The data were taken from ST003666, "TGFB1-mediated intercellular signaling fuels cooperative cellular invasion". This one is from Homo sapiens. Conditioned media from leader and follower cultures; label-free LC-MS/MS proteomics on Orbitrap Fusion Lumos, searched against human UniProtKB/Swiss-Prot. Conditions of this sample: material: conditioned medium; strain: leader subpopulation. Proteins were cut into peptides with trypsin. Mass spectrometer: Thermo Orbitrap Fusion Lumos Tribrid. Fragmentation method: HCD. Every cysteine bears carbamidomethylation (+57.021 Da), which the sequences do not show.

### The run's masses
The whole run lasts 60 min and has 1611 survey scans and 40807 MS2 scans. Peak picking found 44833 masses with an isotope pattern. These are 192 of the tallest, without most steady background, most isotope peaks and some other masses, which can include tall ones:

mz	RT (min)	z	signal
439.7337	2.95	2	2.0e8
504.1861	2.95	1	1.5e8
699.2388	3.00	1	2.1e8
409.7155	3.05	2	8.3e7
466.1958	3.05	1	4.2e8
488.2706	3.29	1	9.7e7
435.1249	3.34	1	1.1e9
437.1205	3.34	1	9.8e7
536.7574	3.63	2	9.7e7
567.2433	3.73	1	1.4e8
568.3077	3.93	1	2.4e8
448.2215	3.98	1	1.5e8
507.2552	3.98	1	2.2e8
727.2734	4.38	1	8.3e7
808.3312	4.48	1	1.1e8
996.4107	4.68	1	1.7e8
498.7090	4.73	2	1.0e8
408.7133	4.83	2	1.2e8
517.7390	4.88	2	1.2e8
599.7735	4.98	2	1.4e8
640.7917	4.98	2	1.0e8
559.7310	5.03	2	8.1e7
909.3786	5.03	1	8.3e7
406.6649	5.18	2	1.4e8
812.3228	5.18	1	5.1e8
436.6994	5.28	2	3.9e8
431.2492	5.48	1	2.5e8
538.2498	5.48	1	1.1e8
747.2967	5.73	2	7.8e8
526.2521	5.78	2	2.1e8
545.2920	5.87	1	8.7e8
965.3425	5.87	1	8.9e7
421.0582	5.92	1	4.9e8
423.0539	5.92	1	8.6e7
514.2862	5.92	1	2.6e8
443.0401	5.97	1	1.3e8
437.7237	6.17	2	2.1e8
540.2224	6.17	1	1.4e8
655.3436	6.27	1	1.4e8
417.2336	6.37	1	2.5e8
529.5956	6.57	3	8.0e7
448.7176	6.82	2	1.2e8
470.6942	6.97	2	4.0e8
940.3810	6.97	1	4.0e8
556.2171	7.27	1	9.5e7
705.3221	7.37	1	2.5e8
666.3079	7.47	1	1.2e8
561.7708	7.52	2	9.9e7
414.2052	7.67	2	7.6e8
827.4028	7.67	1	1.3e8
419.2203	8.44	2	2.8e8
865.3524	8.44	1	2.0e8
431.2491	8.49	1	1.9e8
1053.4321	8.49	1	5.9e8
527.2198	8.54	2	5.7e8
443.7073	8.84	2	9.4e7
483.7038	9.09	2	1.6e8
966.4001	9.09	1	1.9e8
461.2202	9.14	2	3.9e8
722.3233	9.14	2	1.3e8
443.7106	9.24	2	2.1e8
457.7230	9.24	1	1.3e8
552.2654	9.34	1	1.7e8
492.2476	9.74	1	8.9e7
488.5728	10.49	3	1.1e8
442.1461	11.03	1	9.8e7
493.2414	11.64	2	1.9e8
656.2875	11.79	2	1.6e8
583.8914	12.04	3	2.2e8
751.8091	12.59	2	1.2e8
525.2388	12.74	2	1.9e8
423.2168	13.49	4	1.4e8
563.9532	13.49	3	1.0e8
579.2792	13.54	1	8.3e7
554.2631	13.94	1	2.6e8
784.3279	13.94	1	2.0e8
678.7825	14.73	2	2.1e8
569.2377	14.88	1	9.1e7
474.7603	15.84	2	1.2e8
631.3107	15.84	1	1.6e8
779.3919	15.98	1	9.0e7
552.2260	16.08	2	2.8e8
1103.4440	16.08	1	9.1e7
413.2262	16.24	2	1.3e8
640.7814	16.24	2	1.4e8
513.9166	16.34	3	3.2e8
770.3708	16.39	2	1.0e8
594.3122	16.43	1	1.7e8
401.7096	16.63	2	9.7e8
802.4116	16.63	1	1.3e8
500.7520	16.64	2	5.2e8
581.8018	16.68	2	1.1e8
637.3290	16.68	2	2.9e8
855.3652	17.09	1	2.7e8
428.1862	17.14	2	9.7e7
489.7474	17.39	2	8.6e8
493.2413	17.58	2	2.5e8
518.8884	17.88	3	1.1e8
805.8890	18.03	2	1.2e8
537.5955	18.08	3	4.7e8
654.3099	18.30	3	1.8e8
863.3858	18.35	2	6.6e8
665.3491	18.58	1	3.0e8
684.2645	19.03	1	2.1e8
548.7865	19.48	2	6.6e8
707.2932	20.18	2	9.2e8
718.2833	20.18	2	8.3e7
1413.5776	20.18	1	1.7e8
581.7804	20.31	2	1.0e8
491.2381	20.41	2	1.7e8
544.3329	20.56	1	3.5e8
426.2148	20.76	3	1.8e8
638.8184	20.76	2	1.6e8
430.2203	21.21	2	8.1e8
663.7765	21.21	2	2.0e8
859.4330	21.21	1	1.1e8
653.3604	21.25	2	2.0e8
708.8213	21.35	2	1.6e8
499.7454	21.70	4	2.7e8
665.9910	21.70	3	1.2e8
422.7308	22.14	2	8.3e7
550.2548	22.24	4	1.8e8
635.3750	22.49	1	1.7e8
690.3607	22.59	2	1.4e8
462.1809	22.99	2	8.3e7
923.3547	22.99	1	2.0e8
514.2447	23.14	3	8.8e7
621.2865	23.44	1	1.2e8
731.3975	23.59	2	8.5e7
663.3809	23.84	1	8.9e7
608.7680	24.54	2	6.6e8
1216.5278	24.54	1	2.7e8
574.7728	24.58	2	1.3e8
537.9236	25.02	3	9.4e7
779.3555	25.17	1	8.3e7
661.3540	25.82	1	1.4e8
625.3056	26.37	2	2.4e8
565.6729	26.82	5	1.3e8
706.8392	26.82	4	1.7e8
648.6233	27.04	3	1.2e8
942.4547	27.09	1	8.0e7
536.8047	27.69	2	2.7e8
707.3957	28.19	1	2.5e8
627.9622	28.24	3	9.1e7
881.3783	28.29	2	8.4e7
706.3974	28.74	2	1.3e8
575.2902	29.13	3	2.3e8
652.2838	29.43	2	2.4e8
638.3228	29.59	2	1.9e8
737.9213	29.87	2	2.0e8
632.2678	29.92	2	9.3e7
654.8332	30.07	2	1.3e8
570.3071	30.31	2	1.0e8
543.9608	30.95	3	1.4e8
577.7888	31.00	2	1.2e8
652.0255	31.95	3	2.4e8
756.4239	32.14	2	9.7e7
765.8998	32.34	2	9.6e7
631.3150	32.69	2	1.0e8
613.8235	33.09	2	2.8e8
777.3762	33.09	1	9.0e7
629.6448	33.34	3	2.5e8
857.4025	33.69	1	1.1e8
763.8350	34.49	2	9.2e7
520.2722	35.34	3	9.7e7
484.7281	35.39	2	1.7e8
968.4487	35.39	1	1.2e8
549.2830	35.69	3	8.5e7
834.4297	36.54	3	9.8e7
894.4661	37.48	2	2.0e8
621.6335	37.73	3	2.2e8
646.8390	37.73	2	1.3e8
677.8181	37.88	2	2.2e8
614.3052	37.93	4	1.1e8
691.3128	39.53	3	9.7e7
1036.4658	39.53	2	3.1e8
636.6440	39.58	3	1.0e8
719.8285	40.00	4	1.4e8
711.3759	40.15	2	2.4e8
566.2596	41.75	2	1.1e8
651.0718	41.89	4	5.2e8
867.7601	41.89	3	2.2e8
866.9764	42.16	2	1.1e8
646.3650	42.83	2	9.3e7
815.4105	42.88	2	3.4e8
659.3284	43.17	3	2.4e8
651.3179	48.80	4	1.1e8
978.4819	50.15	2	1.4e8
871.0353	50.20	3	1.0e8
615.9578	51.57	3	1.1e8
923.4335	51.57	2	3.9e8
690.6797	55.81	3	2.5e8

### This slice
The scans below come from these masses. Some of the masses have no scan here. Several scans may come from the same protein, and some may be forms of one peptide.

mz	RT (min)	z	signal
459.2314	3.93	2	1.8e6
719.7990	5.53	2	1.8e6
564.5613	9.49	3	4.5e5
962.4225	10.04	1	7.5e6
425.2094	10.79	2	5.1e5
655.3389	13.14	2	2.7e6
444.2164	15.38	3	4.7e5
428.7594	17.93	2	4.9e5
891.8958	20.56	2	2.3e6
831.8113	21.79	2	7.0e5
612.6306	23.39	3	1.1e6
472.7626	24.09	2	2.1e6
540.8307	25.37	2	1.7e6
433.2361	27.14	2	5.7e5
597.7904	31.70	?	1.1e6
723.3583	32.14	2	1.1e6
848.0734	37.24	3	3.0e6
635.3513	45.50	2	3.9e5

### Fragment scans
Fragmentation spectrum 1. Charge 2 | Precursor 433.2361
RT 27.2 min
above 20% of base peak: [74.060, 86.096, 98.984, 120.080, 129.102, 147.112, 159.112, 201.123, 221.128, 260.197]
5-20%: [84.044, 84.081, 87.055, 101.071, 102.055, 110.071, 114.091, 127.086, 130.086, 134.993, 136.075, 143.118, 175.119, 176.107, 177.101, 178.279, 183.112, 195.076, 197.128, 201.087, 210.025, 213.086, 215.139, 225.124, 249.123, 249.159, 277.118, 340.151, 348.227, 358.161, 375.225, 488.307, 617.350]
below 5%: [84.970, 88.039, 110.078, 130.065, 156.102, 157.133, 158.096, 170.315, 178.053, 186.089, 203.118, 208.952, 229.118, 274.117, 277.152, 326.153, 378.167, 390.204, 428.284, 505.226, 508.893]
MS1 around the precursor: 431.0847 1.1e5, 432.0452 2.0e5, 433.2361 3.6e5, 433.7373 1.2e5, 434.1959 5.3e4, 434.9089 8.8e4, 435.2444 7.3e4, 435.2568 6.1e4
Possible peptides:
#1 TFEIDLK - 95%
Source protein: Density-regulated protein (DENR, O43583)
Peak labels: {"y1": 147.112, "y2": 260.197, "y3": 375.225, "y4": 488.307, "y5": 617.350, "b2": 249.123, "b3": 378.167, "y1-H2O": 129.102, "y1-NH3": 130.086, "a1": 74.060, "a2": 221.128, "internal ID-CO": 201.123, "internal ID": 229.118, "internal FE": 277.118, "internal EID-H2O": 340.151, "internal EID": 358.161, "internal FEI": 390.204, "internal FEID": 505.226, "immonium E-H2O": 84.044, "immonium K-NH3": 84.081, "immonium L/I": 86.096, "immonium D": 88.039, "immonium E": 102.055, "immonium F": 120.080}

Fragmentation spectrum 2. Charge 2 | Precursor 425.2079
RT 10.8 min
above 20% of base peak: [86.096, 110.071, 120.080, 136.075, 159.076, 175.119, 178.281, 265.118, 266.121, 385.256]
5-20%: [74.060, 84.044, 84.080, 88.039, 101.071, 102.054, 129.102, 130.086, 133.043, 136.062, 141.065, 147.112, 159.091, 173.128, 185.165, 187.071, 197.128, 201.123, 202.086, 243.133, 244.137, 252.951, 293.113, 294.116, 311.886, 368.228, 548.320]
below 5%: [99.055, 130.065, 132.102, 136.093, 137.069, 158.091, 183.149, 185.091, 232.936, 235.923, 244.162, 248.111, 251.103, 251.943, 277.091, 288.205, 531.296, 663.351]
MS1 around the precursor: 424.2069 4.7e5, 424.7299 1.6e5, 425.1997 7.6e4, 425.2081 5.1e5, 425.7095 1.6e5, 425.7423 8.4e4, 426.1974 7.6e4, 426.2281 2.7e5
Possible peptides:
#1 DADYPLR - 98%
Source protein: Density-regulated protein (DENR, O43583)
Peak labels: {"y1": 175.119, "y2": 288.205, "y3": 385.256, "y4": 548.320, "y5": 663.351, "b2": 187.071, "y1-NH3": 158.091, "y3-NH3": 368.228, "y4-NH3": 531.296, "a1": 88.039, "a2": 159.076, "immonium L/I": 86.096, "immonium Y": 136.075}

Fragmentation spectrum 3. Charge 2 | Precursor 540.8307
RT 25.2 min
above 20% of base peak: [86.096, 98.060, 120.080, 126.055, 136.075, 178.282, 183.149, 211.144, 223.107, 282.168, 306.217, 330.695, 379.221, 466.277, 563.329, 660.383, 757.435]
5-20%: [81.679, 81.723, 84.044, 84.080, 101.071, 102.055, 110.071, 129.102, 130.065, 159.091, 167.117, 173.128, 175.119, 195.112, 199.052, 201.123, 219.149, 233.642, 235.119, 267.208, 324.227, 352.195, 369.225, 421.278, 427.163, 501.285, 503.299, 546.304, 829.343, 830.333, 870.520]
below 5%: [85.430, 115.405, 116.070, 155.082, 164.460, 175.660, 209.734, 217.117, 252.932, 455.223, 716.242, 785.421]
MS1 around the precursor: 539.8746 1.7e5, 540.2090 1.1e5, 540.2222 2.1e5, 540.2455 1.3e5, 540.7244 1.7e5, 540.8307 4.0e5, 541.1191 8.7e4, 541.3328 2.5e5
Possible peptides:
#1 LPLPPPPPPR - 99%
Source protein: Heterogeneous nuclear ribonucleoprotein K (HNRNPK, P61978)
Peak labels: {"y1": 175.119, "y3": 369.225, "y4": 466.277, "y5": 563.329, "y5 2+": 282.168, "y6": 660.383, "y6 2+": 330.695, "y7": 757.435, "y7 2+": 379.221, "y8": 870.520, "b2": 211.144, "b3": 324.227, "b4": 421.278, "y3-NH3": 352.195, "y5-NH3": 546.304, "b3-H2O": 306.217, "a2": 183.149, "internal PP-CO": 167.117, "internal PP": 195.112, "immonium L/I": 86.096}

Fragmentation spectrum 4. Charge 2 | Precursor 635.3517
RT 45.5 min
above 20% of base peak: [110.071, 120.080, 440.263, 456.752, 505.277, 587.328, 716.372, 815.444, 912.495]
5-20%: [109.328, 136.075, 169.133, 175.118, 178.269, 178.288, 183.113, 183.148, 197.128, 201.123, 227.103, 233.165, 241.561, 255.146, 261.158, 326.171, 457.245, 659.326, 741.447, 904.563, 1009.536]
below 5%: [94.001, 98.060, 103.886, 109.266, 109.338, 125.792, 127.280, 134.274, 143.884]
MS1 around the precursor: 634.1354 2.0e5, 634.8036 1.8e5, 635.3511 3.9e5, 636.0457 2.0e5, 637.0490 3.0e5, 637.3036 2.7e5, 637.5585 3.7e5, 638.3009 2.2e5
Possible peptides:
#1 LFPPVEFPAPR - 99%
Source protein: Fatty acid synthase (FASN, P49327)
Peak labels: {"y1": 175.118, "y4": 440.263, "y5": 587.328, "y6": 716.372, "y7": 815.444, "y8": 912.495, "y8 2+": 456.752, "y9": 1009.536, "y9 2+": 505.277, "b2": 261.158, "y2-NH3": 255.146, "a2": 233.165, "internal PV-CO": 169.133, "internal PV": 197.128, "internal PVE": 326.171, "immonium F": 120.080}

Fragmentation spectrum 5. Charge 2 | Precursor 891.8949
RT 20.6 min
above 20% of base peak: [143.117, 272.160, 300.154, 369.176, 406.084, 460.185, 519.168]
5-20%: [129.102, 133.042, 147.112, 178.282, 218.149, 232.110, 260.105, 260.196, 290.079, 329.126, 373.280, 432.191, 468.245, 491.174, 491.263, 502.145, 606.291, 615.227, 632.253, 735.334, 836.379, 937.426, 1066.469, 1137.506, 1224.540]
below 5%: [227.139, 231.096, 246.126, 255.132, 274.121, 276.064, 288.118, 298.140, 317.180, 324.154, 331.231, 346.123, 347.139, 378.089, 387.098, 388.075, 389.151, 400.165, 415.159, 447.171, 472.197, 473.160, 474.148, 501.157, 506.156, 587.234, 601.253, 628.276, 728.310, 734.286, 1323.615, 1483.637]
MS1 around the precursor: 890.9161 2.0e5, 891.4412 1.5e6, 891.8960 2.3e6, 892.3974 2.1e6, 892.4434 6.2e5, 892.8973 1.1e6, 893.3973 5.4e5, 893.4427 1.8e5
Possible peptides: unknown

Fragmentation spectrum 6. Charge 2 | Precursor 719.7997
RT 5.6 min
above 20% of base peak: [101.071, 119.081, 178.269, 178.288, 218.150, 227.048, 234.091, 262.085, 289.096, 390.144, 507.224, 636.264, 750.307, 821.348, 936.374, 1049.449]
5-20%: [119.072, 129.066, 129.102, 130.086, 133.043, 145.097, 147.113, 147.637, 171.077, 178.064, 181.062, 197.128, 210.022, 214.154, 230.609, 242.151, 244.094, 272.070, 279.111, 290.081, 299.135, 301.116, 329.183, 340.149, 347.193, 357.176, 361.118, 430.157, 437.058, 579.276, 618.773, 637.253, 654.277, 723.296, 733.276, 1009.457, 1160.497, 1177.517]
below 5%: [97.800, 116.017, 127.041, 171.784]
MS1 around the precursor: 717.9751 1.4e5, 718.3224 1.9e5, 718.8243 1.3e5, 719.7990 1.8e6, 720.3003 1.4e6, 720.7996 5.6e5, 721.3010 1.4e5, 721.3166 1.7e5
Possible peptides:
#1 TCQLDANECEAK - 99%
Source protein: Protein jagged-1 (JAG1, P78504)
Peak labels: {"y1": 147.113, "y2": 218.150, "y3": 347.193, "y4": 507.224, "y5": 636.264, "y6": 750.307, "y7": 821.348, "y8": 936.374, "y9": 1049.449, "y10": 1177.517, "b2": 262.085, "b3": 390.144, "y1-H2O": 129.102, "y1-NH3": 130.086, "y3-H2O": 329.183, "y6-NH3": 733.276, "y10-NH3": 1160.497, "a2": 234.091, "internal QL-CO": 214.154, "internal QL": 242.151, "internal NE": 244.094, "internal EC-H2O": 272.070, "internal CQ": 289.096, "internal EC": 290.081, "internal DAN": 301.116, "internal QLD": 357.176, "internal CEA": 361.118, "internal DANE": 430.157, "immonium Q": 101.071, "immonium C(cam)": 133.043}

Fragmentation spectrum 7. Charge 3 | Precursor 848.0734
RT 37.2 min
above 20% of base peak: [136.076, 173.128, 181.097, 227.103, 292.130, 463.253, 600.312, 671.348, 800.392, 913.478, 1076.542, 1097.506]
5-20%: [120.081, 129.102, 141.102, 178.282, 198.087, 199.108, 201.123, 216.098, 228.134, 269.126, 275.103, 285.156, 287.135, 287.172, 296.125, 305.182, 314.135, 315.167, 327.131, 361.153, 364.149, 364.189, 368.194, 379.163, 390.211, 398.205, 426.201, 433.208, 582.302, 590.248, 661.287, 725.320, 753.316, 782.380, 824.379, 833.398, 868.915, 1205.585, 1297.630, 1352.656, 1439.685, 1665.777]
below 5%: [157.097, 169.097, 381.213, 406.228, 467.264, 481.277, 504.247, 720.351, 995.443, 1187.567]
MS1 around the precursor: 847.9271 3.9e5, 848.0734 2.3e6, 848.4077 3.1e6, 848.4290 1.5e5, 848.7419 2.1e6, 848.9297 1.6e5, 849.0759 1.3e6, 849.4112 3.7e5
Possible peptides:
#1 SLYQSAGVAPESFEYIEAHGTGTK - 99%
Source protein: Fatty acid synthase (FASN, P49327)
Peak labels: {"y3": 305.182, "y4": 406.228, "y5": 463.253, "y6": 600.312, "y7": 671.348, "y8": 800.392, "y9": 913.478, "y10": 1076.542, "y11": 1205.585, "y12": 1352.656, "y13": 1439.685, "y13 2+": 720.351, "y15": 1665.777, "y15 2+": 833.398, "y16 2+": 868.915, "b2": 201.123, "b3": 364.189, "y1-H2O": 129.102, "y3-H2O": 287.172, "y6-H2O": 582.302, "y8-H2O": 782.380, "y11-H2O": 1187.567, "y15-H2O 2+": 824.379, "a2": 173.128, "internal AP-CO": 141.102, "internal GV": 157.097, "internal AP": 169.097, "internal QS-H2O": 198.087, "internal PE-CO": 199.108, "internal QS": 216.098, "internal PE": 227.103, "internal AGV": 228.134, "internal QSA-H2O": 269.126, "internal QSA": 287.135, "internal YQ": 292.130, "internal PES-H2O": 296.125, "internal PES": 314.135, "internal SAGV": 315.167, "internal YQS-H2O": 361.153, "internal ESF": 364.149, "internal YQS": 379.163, "internal PESFE": 590.248, "internal PESFEY": 753.316, "immonium F": 120.081, "immonium Y": 136.076}

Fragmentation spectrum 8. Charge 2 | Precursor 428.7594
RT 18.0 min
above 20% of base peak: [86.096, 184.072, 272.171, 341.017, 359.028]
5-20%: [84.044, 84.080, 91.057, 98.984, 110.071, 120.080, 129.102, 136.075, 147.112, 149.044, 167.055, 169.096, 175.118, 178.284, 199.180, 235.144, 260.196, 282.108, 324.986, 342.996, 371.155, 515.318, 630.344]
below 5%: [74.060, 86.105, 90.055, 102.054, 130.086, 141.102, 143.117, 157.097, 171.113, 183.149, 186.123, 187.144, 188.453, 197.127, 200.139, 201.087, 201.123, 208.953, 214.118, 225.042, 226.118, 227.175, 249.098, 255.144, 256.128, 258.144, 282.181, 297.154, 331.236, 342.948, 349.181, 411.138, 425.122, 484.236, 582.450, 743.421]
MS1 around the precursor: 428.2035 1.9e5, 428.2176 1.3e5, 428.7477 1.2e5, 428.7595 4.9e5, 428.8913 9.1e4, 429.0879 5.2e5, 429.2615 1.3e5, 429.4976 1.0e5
Possible peptides:
#1 LLDSPALK - 85%
Source protein: Fatty acid synthase (FASN, P49327)
Peak labels: {"y1": 147.112, "y2": 260.196, "y3": 331.236, "y5": 515.318, "y6": 630.344, "y7": 743.421, "b2": 227.175, "y1-H2O": 129.102, "y1-NH3": 130.086, "a2": 199.180, "internal SPA": 256.128, "internal PAL": 282.181, "internal DSPA": 371.155, "immonium K-NH3": 84.080, "immonium L/I": 86.096}

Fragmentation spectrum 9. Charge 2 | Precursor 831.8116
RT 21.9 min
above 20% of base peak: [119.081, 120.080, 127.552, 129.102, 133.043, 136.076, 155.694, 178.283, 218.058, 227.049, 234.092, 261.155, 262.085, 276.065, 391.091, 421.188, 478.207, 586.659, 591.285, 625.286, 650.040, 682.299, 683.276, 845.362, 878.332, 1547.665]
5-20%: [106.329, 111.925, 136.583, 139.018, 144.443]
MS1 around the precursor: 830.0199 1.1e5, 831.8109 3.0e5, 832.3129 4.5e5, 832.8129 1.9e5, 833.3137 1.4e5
Possible peptides:
#1 TCDDYYYGFGCNK - 99%
Source protein: Protein jagged-1 (JAG1, P78504)
Peak labels: {"y2": 261.155, "y3": 421.188, "y4": 478.207, "y5": 625.286, "y6": 682.299, "y7": 845.362, "b2": 262.085, "y1-H2O": 129.102, "a2": 234.092, "internal GC": 218.058, "internal CD": 276.065, "internal CDD": 391.091, "immonium F": 120.080, "immonium C(cam)": 133.043, "immonium Y": 136.076}

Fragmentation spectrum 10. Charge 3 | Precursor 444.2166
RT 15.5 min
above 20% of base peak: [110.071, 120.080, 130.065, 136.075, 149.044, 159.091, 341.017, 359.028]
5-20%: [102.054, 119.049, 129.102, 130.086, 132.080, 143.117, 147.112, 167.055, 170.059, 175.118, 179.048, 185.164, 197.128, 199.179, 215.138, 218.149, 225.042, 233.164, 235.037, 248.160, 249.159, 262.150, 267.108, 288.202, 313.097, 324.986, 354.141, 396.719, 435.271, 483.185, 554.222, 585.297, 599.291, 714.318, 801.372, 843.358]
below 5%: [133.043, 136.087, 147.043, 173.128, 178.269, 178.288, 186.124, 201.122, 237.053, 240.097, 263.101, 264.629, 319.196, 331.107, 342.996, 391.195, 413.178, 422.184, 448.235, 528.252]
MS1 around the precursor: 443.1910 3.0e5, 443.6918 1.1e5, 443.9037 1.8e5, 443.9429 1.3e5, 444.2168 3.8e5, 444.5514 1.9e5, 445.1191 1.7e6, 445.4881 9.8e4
Possible peptides:
#1 GGFLIEDAHESR - 99%
Source protein: Kin of IRRE-like protein 1 (KIRREL1, Q96J84)
Peak labels: {"y1": 175.118, "y2": 262.150, "y3": 391.195, "y4": 528.252, "y4 2+": 264.629, "y5": 599.291, "y6": 714.318, "y7": 843.358, "y7 2+": 422.184, "y7-H2O 2+": 413.178, "immonium E": 102.054, "immonium H": 110.071, "immonium F": 120.080}

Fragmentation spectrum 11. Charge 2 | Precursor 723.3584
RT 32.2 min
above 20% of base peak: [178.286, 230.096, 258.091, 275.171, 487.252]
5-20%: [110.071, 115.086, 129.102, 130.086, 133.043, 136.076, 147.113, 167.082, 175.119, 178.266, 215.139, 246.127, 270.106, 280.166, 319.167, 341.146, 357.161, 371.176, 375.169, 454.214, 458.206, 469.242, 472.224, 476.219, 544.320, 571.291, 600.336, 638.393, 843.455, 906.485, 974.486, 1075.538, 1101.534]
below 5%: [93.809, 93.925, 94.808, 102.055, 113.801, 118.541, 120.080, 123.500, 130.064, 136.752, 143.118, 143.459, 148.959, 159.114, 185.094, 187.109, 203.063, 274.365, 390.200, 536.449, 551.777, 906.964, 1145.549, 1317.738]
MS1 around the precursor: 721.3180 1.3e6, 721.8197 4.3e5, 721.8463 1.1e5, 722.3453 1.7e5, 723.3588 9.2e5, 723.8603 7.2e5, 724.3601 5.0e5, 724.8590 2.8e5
Possible peptides:
#1 PCITMGSVIPDGAK - 99%
Source protein: Protein jagged-1 (JAG1, P78504)
Peak labels: {"y1": 147.113, "y3": 275.171, "y4": 390.200, "y5": 487.252, "y6": 600.336, "y9": 843.455, "y10": 974.486, "y11": 1075.538, "b2": 258.091, "b3": 371.176, "b4": 472.224, "y1-H2O": 129.102, "y1-NH3": 130.086, "y5-H2O": 469.242, "b4-H2O": 454.214, "a2": 230.096, "internal SV-CO": 159.114, "internal SV": 187.109, "internal IT": 215.139, "internal PDG": 270.106, "internal PDGA": 341.146, "internal CIT-H2O": 357.161, "internal CIT": 375.169, "immonium C(cam)": 133.043}

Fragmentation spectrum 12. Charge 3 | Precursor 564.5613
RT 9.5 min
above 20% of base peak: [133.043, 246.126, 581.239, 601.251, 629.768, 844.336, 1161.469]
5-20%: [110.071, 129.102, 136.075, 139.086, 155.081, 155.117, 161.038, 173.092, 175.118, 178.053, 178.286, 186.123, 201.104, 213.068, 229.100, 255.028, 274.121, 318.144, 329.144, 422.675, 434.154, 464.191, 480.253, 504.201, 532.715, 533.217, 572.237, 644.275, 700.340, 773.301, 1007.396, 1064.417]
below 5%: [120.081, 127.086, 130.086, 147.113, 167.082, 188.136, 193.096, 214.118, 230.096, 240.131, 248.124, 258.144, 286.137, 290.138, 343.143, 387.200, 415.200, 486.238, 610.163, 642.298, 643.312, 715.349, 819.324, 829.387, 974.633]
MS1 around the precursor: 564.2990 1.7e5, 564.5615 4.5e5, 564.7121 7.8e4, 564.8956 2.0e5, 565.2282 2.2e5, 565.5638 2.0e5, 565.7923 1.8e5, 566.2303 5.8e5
Possible peptides:
#1 CICPPGYAGDHCER - 99%
Source protein: Protein jagged-1 (JAG1, P78504)
Peak labels: {"y1": 175.118, "y3": 464.191, "y4": 601.251, "y6": 773.301, "y7": 844.336, "y7 2+": 422.675, "y8": 1007.396, "y8 2+": 504.201, "y9": 1064.417, "y9 2+": 532.715, "y10": 1161.469, "y10 2+": 581.239, "y11 2+": 629.768, "b2": 274.121, "b3": 434.154, "y10-H2O 2+": 572.237, "a1": 133.043, "a2": 246.126, "internal PG-CO": 127.086, "internal PG": 155.081, "internal PGY": 318.144, "internal PPGY": 415.200, "internal PPGYA": 486.238, "immonium H": 110.071, "immonium Y": 136.075, "y9 2+ iso1": 533.217}

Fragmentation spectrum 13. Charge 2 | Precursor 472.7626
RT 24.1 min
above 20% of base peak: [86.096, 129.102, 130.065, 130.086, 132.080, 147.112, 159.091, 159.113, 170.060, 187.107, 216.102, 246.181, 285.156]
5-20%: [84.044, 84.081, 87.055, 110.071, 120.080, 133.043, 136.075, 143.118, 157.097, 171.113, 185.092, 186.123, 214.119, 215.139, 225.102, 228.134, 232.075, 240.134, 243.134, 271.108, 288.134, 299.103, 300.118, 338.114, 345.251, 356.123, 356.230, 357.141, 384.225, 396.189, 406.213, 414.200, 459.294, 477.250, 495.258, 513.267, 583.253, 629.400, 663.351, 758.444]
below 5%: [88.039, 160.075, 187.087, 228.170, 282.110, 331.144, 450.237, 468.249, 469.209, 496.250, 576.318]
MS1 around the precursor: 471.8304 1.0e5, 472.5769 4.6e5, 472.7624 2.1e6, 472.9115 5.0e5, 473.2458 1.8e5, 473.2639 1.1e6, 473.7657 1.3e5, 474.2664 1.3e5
Possible peptides:
#1 WEGLNVVK - 99%
Source protein: Nucleoside diphosphate kinase B (NME2, P22392) (or a close relative)
Peak labels: {"y1": 147.112, "y2": 246.181, "y3": 345.251, "y4": 459.294, "y6": 629.400, "y7": 758.444, "y1-H2O": 129.102, "y1-NH3": 130.086, "y2-H2O": 228.170, "b5-NH3": 583.253, "a2": 288.134, "internal GLN": 285.156, "internal GLNV": 384.225, "internal EGLN": 414.200, "immonium E-H2O": 84.044, "immonium K-NH3": 84.081, "immonium L/I": 86.096, "immonium N": 87.055, "immonium W": 159.091}

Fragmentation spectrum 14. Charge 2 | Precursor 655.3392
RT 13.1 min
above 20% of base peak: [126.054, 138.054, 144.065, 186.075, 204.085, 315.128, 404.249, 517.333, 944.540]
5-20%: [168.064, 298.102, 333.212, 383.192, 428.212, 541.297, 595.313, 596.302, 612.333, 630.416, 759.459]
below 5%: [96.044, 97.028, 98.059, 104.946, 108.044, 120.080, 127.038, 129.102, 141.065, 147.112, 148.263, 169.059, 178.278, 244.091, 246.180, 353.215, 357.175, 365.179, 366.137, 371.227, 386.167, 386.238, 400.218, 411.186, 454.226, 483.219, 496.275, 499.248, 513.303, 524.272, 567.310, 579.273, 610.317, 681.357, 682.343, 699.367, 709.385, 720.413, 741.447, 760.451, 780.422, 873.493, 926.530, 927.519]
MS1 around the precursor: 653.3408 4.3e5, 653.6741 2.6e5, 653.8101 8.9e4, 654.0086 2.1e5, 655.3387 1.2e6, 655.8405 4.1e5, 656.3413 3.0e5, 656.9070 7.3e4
Possible peptides:
#1 ANEILAS(O-HexNAc1Hex1)VK - 90%
Source protein: Podocalyxin (PODXL, O00592)
Peak labels: {"y1": 147.112, "y2": 246.180, "y3": 333.212, "y4": 404.249, "y5": 517.333, "y6": 630.416, "y7": 759.459, "y8": 873.493, "b3": 315.128, "b4": 428.212, "b5": 541.297, "b6": 612.333, "b7": 699.367, "y1-H2O": 129.102, "y4-H2O": 386.238, "y7-H2O": 741.447, "y7-H2O 2+": 371.227, "b2-NH3": 169.059, "b3-NH3": 298.102, "b4-NH3": 411.186, "b5-NH3": 524.272, "b6-NH3": 595.313, "b7-H2O": 681.357, "b7-NH3": 682.343, "b8-H2O": 780.422, "a4": 400.218, "a5": 513.303, "HexNAc fragment oxonium": 138.054, "HexNAc fragment oxonium": 144.065, "HexNAc-2H2O oxonium": 168.064, "HexNAc-H2O oxonium": 186.075, "HexNAc oxonium": 204.085, "HexHexNAc oxonium": 366.137, "Y0": 944.540, "internal NE": 244.091, "internal NEI": 357.175}

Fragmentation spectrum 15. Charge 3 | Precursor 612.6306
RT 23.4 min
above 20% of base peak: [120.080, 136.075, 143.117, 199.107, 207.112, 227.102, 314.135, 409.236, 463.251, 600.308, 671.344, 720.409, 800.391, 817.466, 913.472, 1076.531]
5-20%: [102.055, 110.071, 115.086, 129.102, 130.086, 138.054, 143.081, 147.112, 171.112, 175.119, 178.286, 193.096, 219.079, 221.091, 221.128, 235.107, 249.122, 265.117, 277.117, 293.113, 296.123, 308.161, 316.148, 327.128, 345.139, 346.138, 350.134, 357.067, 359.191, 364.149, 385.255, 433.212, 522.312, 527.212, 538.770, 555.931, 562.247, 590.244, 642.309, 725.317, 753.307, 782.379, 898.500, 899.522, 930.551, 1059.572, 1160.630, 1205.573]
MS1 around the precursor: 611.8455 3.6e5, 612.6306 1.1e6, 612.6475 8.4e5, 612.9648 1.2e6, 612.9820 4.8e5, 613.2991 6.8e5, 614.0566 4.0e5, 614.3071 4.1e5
Compared with scan 7, the neutral mass is about 706.33 Da lighter. Recurring here: scan 7's y5, y6, y7, y8, y9, y10 and y11.
Possible peptides:
#1 VAPESFEYIEAHGTGTK - 99%
Source protein: Fatty acid synthase (FASN, P49327)
Peak labels: {"y1": 147.112, "y5": 463.251, "y6": 600.308, "y7": 671.344, "y8": 800.391, "y9": 913.472, "y10": 1076.531, "y10 2+": 538.770, "y11": 1205.573, "y15 3+": 555.931, "b2": 171.112, "y1-H2O": 129.102, "y1-NH3": 130.086, "y8-H2O": 782.379, "a2": 143.117, "internal PES-H2O": 296.123, "internal PES": 314.135, "internal ESF-H2O": 346.138, "internal ESF": 364.149, "internal SFEY": 527.212, "internal PESFE": 590.244, "internal PESFEY": 753.307, "immonium E": 102.055, "immonium H": 110.071, "immonium F": 120.080, "immonium Y": 136.075}

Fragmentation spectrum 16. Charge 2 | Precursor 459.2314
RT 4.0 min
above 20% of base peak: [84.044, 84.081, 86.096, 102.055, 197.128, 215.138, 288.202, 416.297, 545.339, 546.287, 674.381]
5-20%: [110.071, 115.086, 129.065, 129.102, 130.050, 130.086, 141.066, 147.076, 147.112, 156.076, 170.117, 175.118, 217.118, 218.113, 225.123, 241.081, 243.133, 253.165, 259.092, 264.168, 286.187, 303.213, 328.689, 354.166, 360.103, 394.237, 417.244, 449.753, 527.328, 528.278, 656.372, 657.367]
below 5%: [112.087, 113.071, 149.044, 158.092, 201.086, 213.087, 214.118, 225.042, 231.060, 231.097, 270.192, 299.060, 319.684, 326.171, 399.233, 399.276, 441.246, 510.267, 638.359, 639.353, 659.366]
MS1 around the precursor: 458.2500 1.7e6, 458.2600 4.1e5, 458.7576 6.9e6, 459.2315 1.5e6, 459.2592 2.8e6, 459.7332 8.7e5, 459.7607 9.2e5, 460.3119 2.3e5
Possible peptides:
#1 ELEEELR - 75%
#2 EELEEIR - 5%
More than one sequence is compatible with the scan.
Peak labels (first sequence): {"y1": 175.118, "y2": 288.202, "y3": 417.244, "y4": 546.287, "b2": 243.133, "y1-NH3": 158.092, "y2-H2O": 270.192, "y3-H2O": 399.233, "y4-H2O": 528.278, "b2-H2O": 225.123, "b3-H2O": 354.166, "a1": 102.055, "a2": 215.138, "immonium E-H2O": 84.044, "immonium L/I": 86.096, "immonium R-NH3": 112.087}

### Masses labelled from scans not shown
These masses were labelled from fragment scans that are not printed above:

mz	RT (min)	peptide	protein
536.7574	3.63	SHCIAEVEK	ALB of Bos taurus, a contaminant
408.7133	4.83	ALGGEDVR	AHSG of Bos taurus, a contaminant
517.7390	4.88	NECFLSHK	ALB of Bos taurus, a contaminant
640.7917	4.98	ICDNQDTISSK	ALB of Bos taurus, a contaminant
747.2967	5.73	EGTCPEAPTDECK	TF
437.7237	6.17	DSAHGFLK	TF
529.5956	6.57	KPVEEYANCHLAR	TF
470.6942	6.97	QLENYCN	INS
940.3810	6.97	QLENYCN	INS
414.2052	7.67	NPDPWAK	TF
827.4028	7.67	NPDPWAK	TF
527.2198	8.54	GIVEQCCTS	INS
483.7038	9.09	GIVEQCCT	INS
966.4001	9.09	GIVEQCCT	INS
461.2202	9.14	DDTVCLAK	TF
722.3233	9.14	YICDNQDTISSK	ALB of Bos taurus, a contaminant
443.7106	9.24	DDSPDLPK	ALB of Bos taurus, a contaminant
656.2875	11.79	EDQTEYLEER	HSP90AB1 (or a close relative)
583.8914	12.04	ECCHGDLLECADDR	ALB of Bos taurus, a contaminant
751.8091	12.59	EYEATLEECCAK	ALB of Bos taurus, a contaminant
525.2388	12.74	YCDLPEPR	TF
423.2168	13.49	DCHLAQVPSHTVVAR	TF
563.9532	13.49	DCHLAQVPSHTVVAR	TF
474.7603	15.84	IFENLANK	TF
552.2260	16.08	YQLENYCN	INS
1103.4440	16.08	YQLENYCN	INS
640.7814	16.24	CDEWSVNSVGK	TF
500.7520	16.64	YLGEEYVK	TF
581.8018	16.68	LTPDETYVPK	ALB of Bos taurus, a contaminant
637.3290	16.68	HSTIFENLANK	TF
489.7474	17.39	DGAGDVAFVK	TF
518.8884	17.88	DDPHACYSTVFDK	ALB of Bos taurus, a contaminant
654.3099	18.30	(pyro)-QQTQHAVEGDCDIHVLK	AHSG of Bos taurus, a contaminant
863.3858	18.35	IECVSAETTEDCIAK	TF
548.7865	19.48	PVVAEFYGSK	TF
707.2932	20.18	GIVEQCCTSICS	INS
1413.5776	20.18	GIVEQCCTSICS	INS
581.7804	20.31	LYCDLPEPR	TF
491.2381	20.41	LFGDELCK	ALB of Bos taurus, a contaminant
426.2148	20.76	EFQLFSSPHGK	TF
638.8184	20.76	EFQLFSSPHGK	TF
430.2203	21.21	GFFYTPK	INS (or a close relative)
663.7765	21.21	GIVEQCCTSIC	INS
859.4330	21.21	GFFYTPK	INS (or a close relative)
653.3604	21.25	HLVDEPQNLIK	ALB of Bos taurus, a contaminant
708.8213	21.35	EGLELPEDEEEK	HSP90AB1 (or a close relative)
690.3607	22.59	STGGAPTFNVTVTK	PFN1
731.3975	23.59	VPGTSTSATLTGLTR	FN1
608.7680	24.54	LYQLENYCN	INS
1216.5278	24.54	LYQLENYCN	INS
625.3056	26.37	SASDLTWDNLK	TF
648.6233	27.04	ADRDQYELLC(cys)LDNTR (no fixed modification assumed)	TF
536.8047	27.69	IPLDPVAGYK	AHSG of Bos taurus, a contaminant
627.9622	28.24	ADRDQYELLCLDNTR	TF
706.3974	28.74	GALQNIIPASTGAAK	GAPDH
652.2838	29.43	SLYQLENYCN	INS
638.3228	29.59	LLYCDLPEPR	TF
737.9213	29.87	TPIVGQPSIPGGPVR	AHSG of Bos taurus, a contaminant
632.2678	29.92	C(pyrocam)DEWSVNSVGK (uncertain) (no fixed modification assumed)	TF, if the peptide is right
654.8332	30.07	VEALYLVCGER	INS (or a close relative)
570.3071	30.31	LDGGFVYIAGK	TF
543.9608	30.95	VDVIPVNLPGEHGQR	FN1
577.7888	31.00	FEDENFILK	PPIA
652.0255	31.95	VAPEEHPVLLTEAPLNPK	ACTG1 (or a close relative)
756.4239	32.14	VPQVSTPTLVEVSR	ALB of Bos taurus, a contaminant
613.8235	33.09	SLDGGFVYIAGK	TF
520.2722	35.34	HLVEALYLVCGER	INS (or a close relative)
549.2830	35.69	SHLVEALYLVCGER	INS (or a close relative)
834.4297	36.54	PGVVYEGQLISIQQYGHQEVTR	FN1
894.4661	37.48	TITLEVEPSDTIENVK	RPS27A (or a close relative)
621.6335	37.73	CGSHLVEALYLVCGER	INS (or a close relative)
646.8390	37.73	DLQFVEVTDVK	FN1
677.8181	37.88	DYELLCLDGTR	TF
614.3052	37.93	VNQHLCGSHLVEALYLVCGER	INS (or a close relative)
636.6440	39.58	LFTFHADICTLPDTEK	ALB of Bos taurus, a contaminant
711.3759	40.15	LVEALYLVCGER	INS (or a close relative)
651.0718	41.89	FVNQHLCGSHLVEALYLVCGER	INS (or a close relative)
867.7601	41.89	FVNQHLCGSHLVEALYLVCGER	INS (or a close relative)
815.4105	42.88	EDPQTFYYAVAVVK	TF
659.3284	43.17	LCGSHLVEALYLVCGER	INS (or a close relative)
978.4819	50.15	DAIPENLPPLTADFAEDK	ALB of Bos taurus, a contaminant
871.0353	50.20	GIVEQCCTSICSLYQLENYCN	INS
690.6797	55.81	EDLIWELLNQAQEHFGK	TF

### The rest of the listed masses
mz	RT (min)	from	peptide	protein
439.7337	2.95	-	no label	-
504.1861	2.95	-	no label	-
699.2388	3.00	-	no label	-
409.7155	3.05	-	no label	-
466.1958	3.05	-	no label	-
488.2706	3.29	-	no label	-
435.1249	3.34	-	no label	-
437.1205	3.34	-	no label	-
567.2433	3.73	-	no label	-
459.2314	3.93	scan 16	ELEEELR (uncertain)	-
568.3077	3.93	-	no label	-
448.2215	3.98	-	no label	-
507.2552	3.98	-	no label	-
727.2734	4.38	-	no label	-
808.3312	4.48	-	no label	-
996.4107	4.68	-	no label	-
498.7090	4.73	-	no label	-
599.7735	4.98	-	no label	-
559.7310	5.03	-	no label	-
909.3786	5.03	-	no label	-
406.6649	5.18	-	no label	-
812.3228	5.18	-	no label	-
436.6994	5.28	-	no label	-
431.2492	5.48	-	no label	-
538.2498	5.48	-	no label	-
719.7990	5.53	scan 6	TCQLDANECEAK	JAG1
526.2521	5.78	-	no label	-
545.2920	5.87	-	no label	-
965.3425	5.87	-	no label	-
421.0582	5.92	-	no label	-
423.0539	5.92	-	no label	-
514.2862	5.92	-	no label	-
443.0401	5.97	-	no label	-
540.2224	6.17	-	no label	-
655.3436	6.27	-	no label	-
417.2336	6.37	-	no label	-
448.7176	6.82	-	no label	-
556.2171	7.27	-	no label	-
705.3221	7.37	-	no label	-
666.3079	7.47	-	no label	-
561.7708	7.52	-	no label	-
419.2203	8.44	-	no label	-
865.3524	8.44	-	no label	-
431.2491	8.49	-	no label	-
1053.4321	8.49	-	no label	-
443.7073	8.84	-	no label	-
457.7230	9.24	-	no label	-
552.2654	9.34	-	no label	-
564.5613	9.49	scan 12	CICPPGYAGDHCER	JAG1
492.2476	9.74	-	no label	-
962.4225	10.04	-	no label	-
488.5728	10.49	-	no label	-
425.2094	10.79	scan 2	DADYPLR	DENR
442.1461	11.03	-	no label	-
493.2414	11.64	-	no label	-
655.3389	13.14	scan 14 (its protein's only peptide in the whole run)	ANEILAS(O-HexNAc1Hex1)VK	PODXL (rests on one peptide)
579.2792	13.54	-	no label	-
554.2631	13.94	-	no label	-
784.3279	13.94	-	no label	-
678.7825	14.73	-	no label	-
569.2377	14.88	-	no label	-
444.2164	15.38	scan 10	GGFLIEDAHESR	KIRREL1
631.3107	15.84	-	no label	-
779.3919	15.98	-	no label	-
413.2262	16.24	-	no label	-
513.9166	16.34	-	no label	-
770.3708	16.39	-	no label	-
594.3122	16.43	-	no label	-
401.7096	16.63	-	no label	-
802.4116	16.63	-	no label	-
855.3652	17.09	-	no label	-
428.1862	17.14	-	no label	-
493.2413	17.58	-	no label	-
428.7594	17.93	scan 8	LLDSPALK	FASN
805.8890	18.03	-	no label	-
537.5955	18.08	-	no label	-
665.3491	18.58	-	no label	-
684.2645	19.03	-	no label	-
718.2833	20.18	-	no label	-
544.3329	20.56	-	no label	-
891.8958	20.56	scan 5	no label	-
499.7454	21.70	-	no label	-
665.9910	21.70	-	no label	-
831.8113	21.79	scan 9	TCDDYYYGFGCNK	JAG1
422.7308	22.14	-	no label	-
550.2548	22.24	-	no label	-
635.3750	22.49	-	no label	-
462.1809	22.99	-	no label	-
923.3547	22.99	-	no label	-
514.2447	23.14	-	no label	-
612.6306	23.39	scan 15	VAPESFEYIEAHGTGTK	FASN
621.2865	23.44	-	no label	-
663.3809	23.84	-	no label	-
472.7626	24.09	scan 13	WEGLNVVK	NME2 (or a close relative)
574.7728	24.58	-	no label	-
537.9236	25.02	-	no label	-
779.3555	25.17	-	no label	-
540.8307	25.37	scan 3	LPLPPPPPPR	HNRNPK
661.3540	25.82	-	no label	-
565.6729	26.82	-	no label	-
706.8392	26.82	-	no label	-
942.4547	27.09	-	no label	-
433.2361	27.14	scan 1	TFEIDLK	DENR
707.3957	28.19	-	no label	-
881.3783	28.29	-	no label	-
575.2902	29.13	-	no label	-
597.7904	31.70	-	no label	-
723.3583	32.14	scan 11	PCITMGSVIPDGAK	JAG1
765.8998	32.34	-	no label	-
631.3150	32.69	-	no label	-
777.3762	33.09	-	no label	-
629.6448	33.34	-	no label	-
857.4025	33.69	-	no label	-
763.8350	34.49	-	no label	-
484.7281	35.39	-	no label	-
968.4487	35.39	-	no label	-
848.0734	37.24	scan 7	SLYQSAGVAPESFEYIEAHGTGTK	FASN
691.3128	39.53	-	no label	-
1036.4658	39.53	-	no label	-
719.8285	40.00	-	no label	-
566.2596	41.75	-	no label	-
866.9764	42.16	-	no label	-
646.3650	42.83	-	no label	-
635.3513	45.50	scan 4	LFPPVEFPAPR	FASN
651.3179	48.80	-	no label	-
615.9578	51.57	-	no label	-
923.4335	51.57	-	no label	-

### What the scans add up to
- Scans 1 and 2: 2 peptides of Density-regulated protein (DENR, O43583). These scans cover residues 24-30 and 136-142 of its 198 residues.
- Scans 4, 7, 8 and 15: 4 peptides of Fatty acid synthase (FASN, P49327). These scans cover residues 275-298, 815-825 and 1218-1225 of its 2511 residues.
- Scans 6, 9, 11 and 12: 4 peptides of Protein jagged-1 (JAG1, P78504). These scans cover residues 186-198, 408-419, 473-486 and 862-875 of its 1218 residues.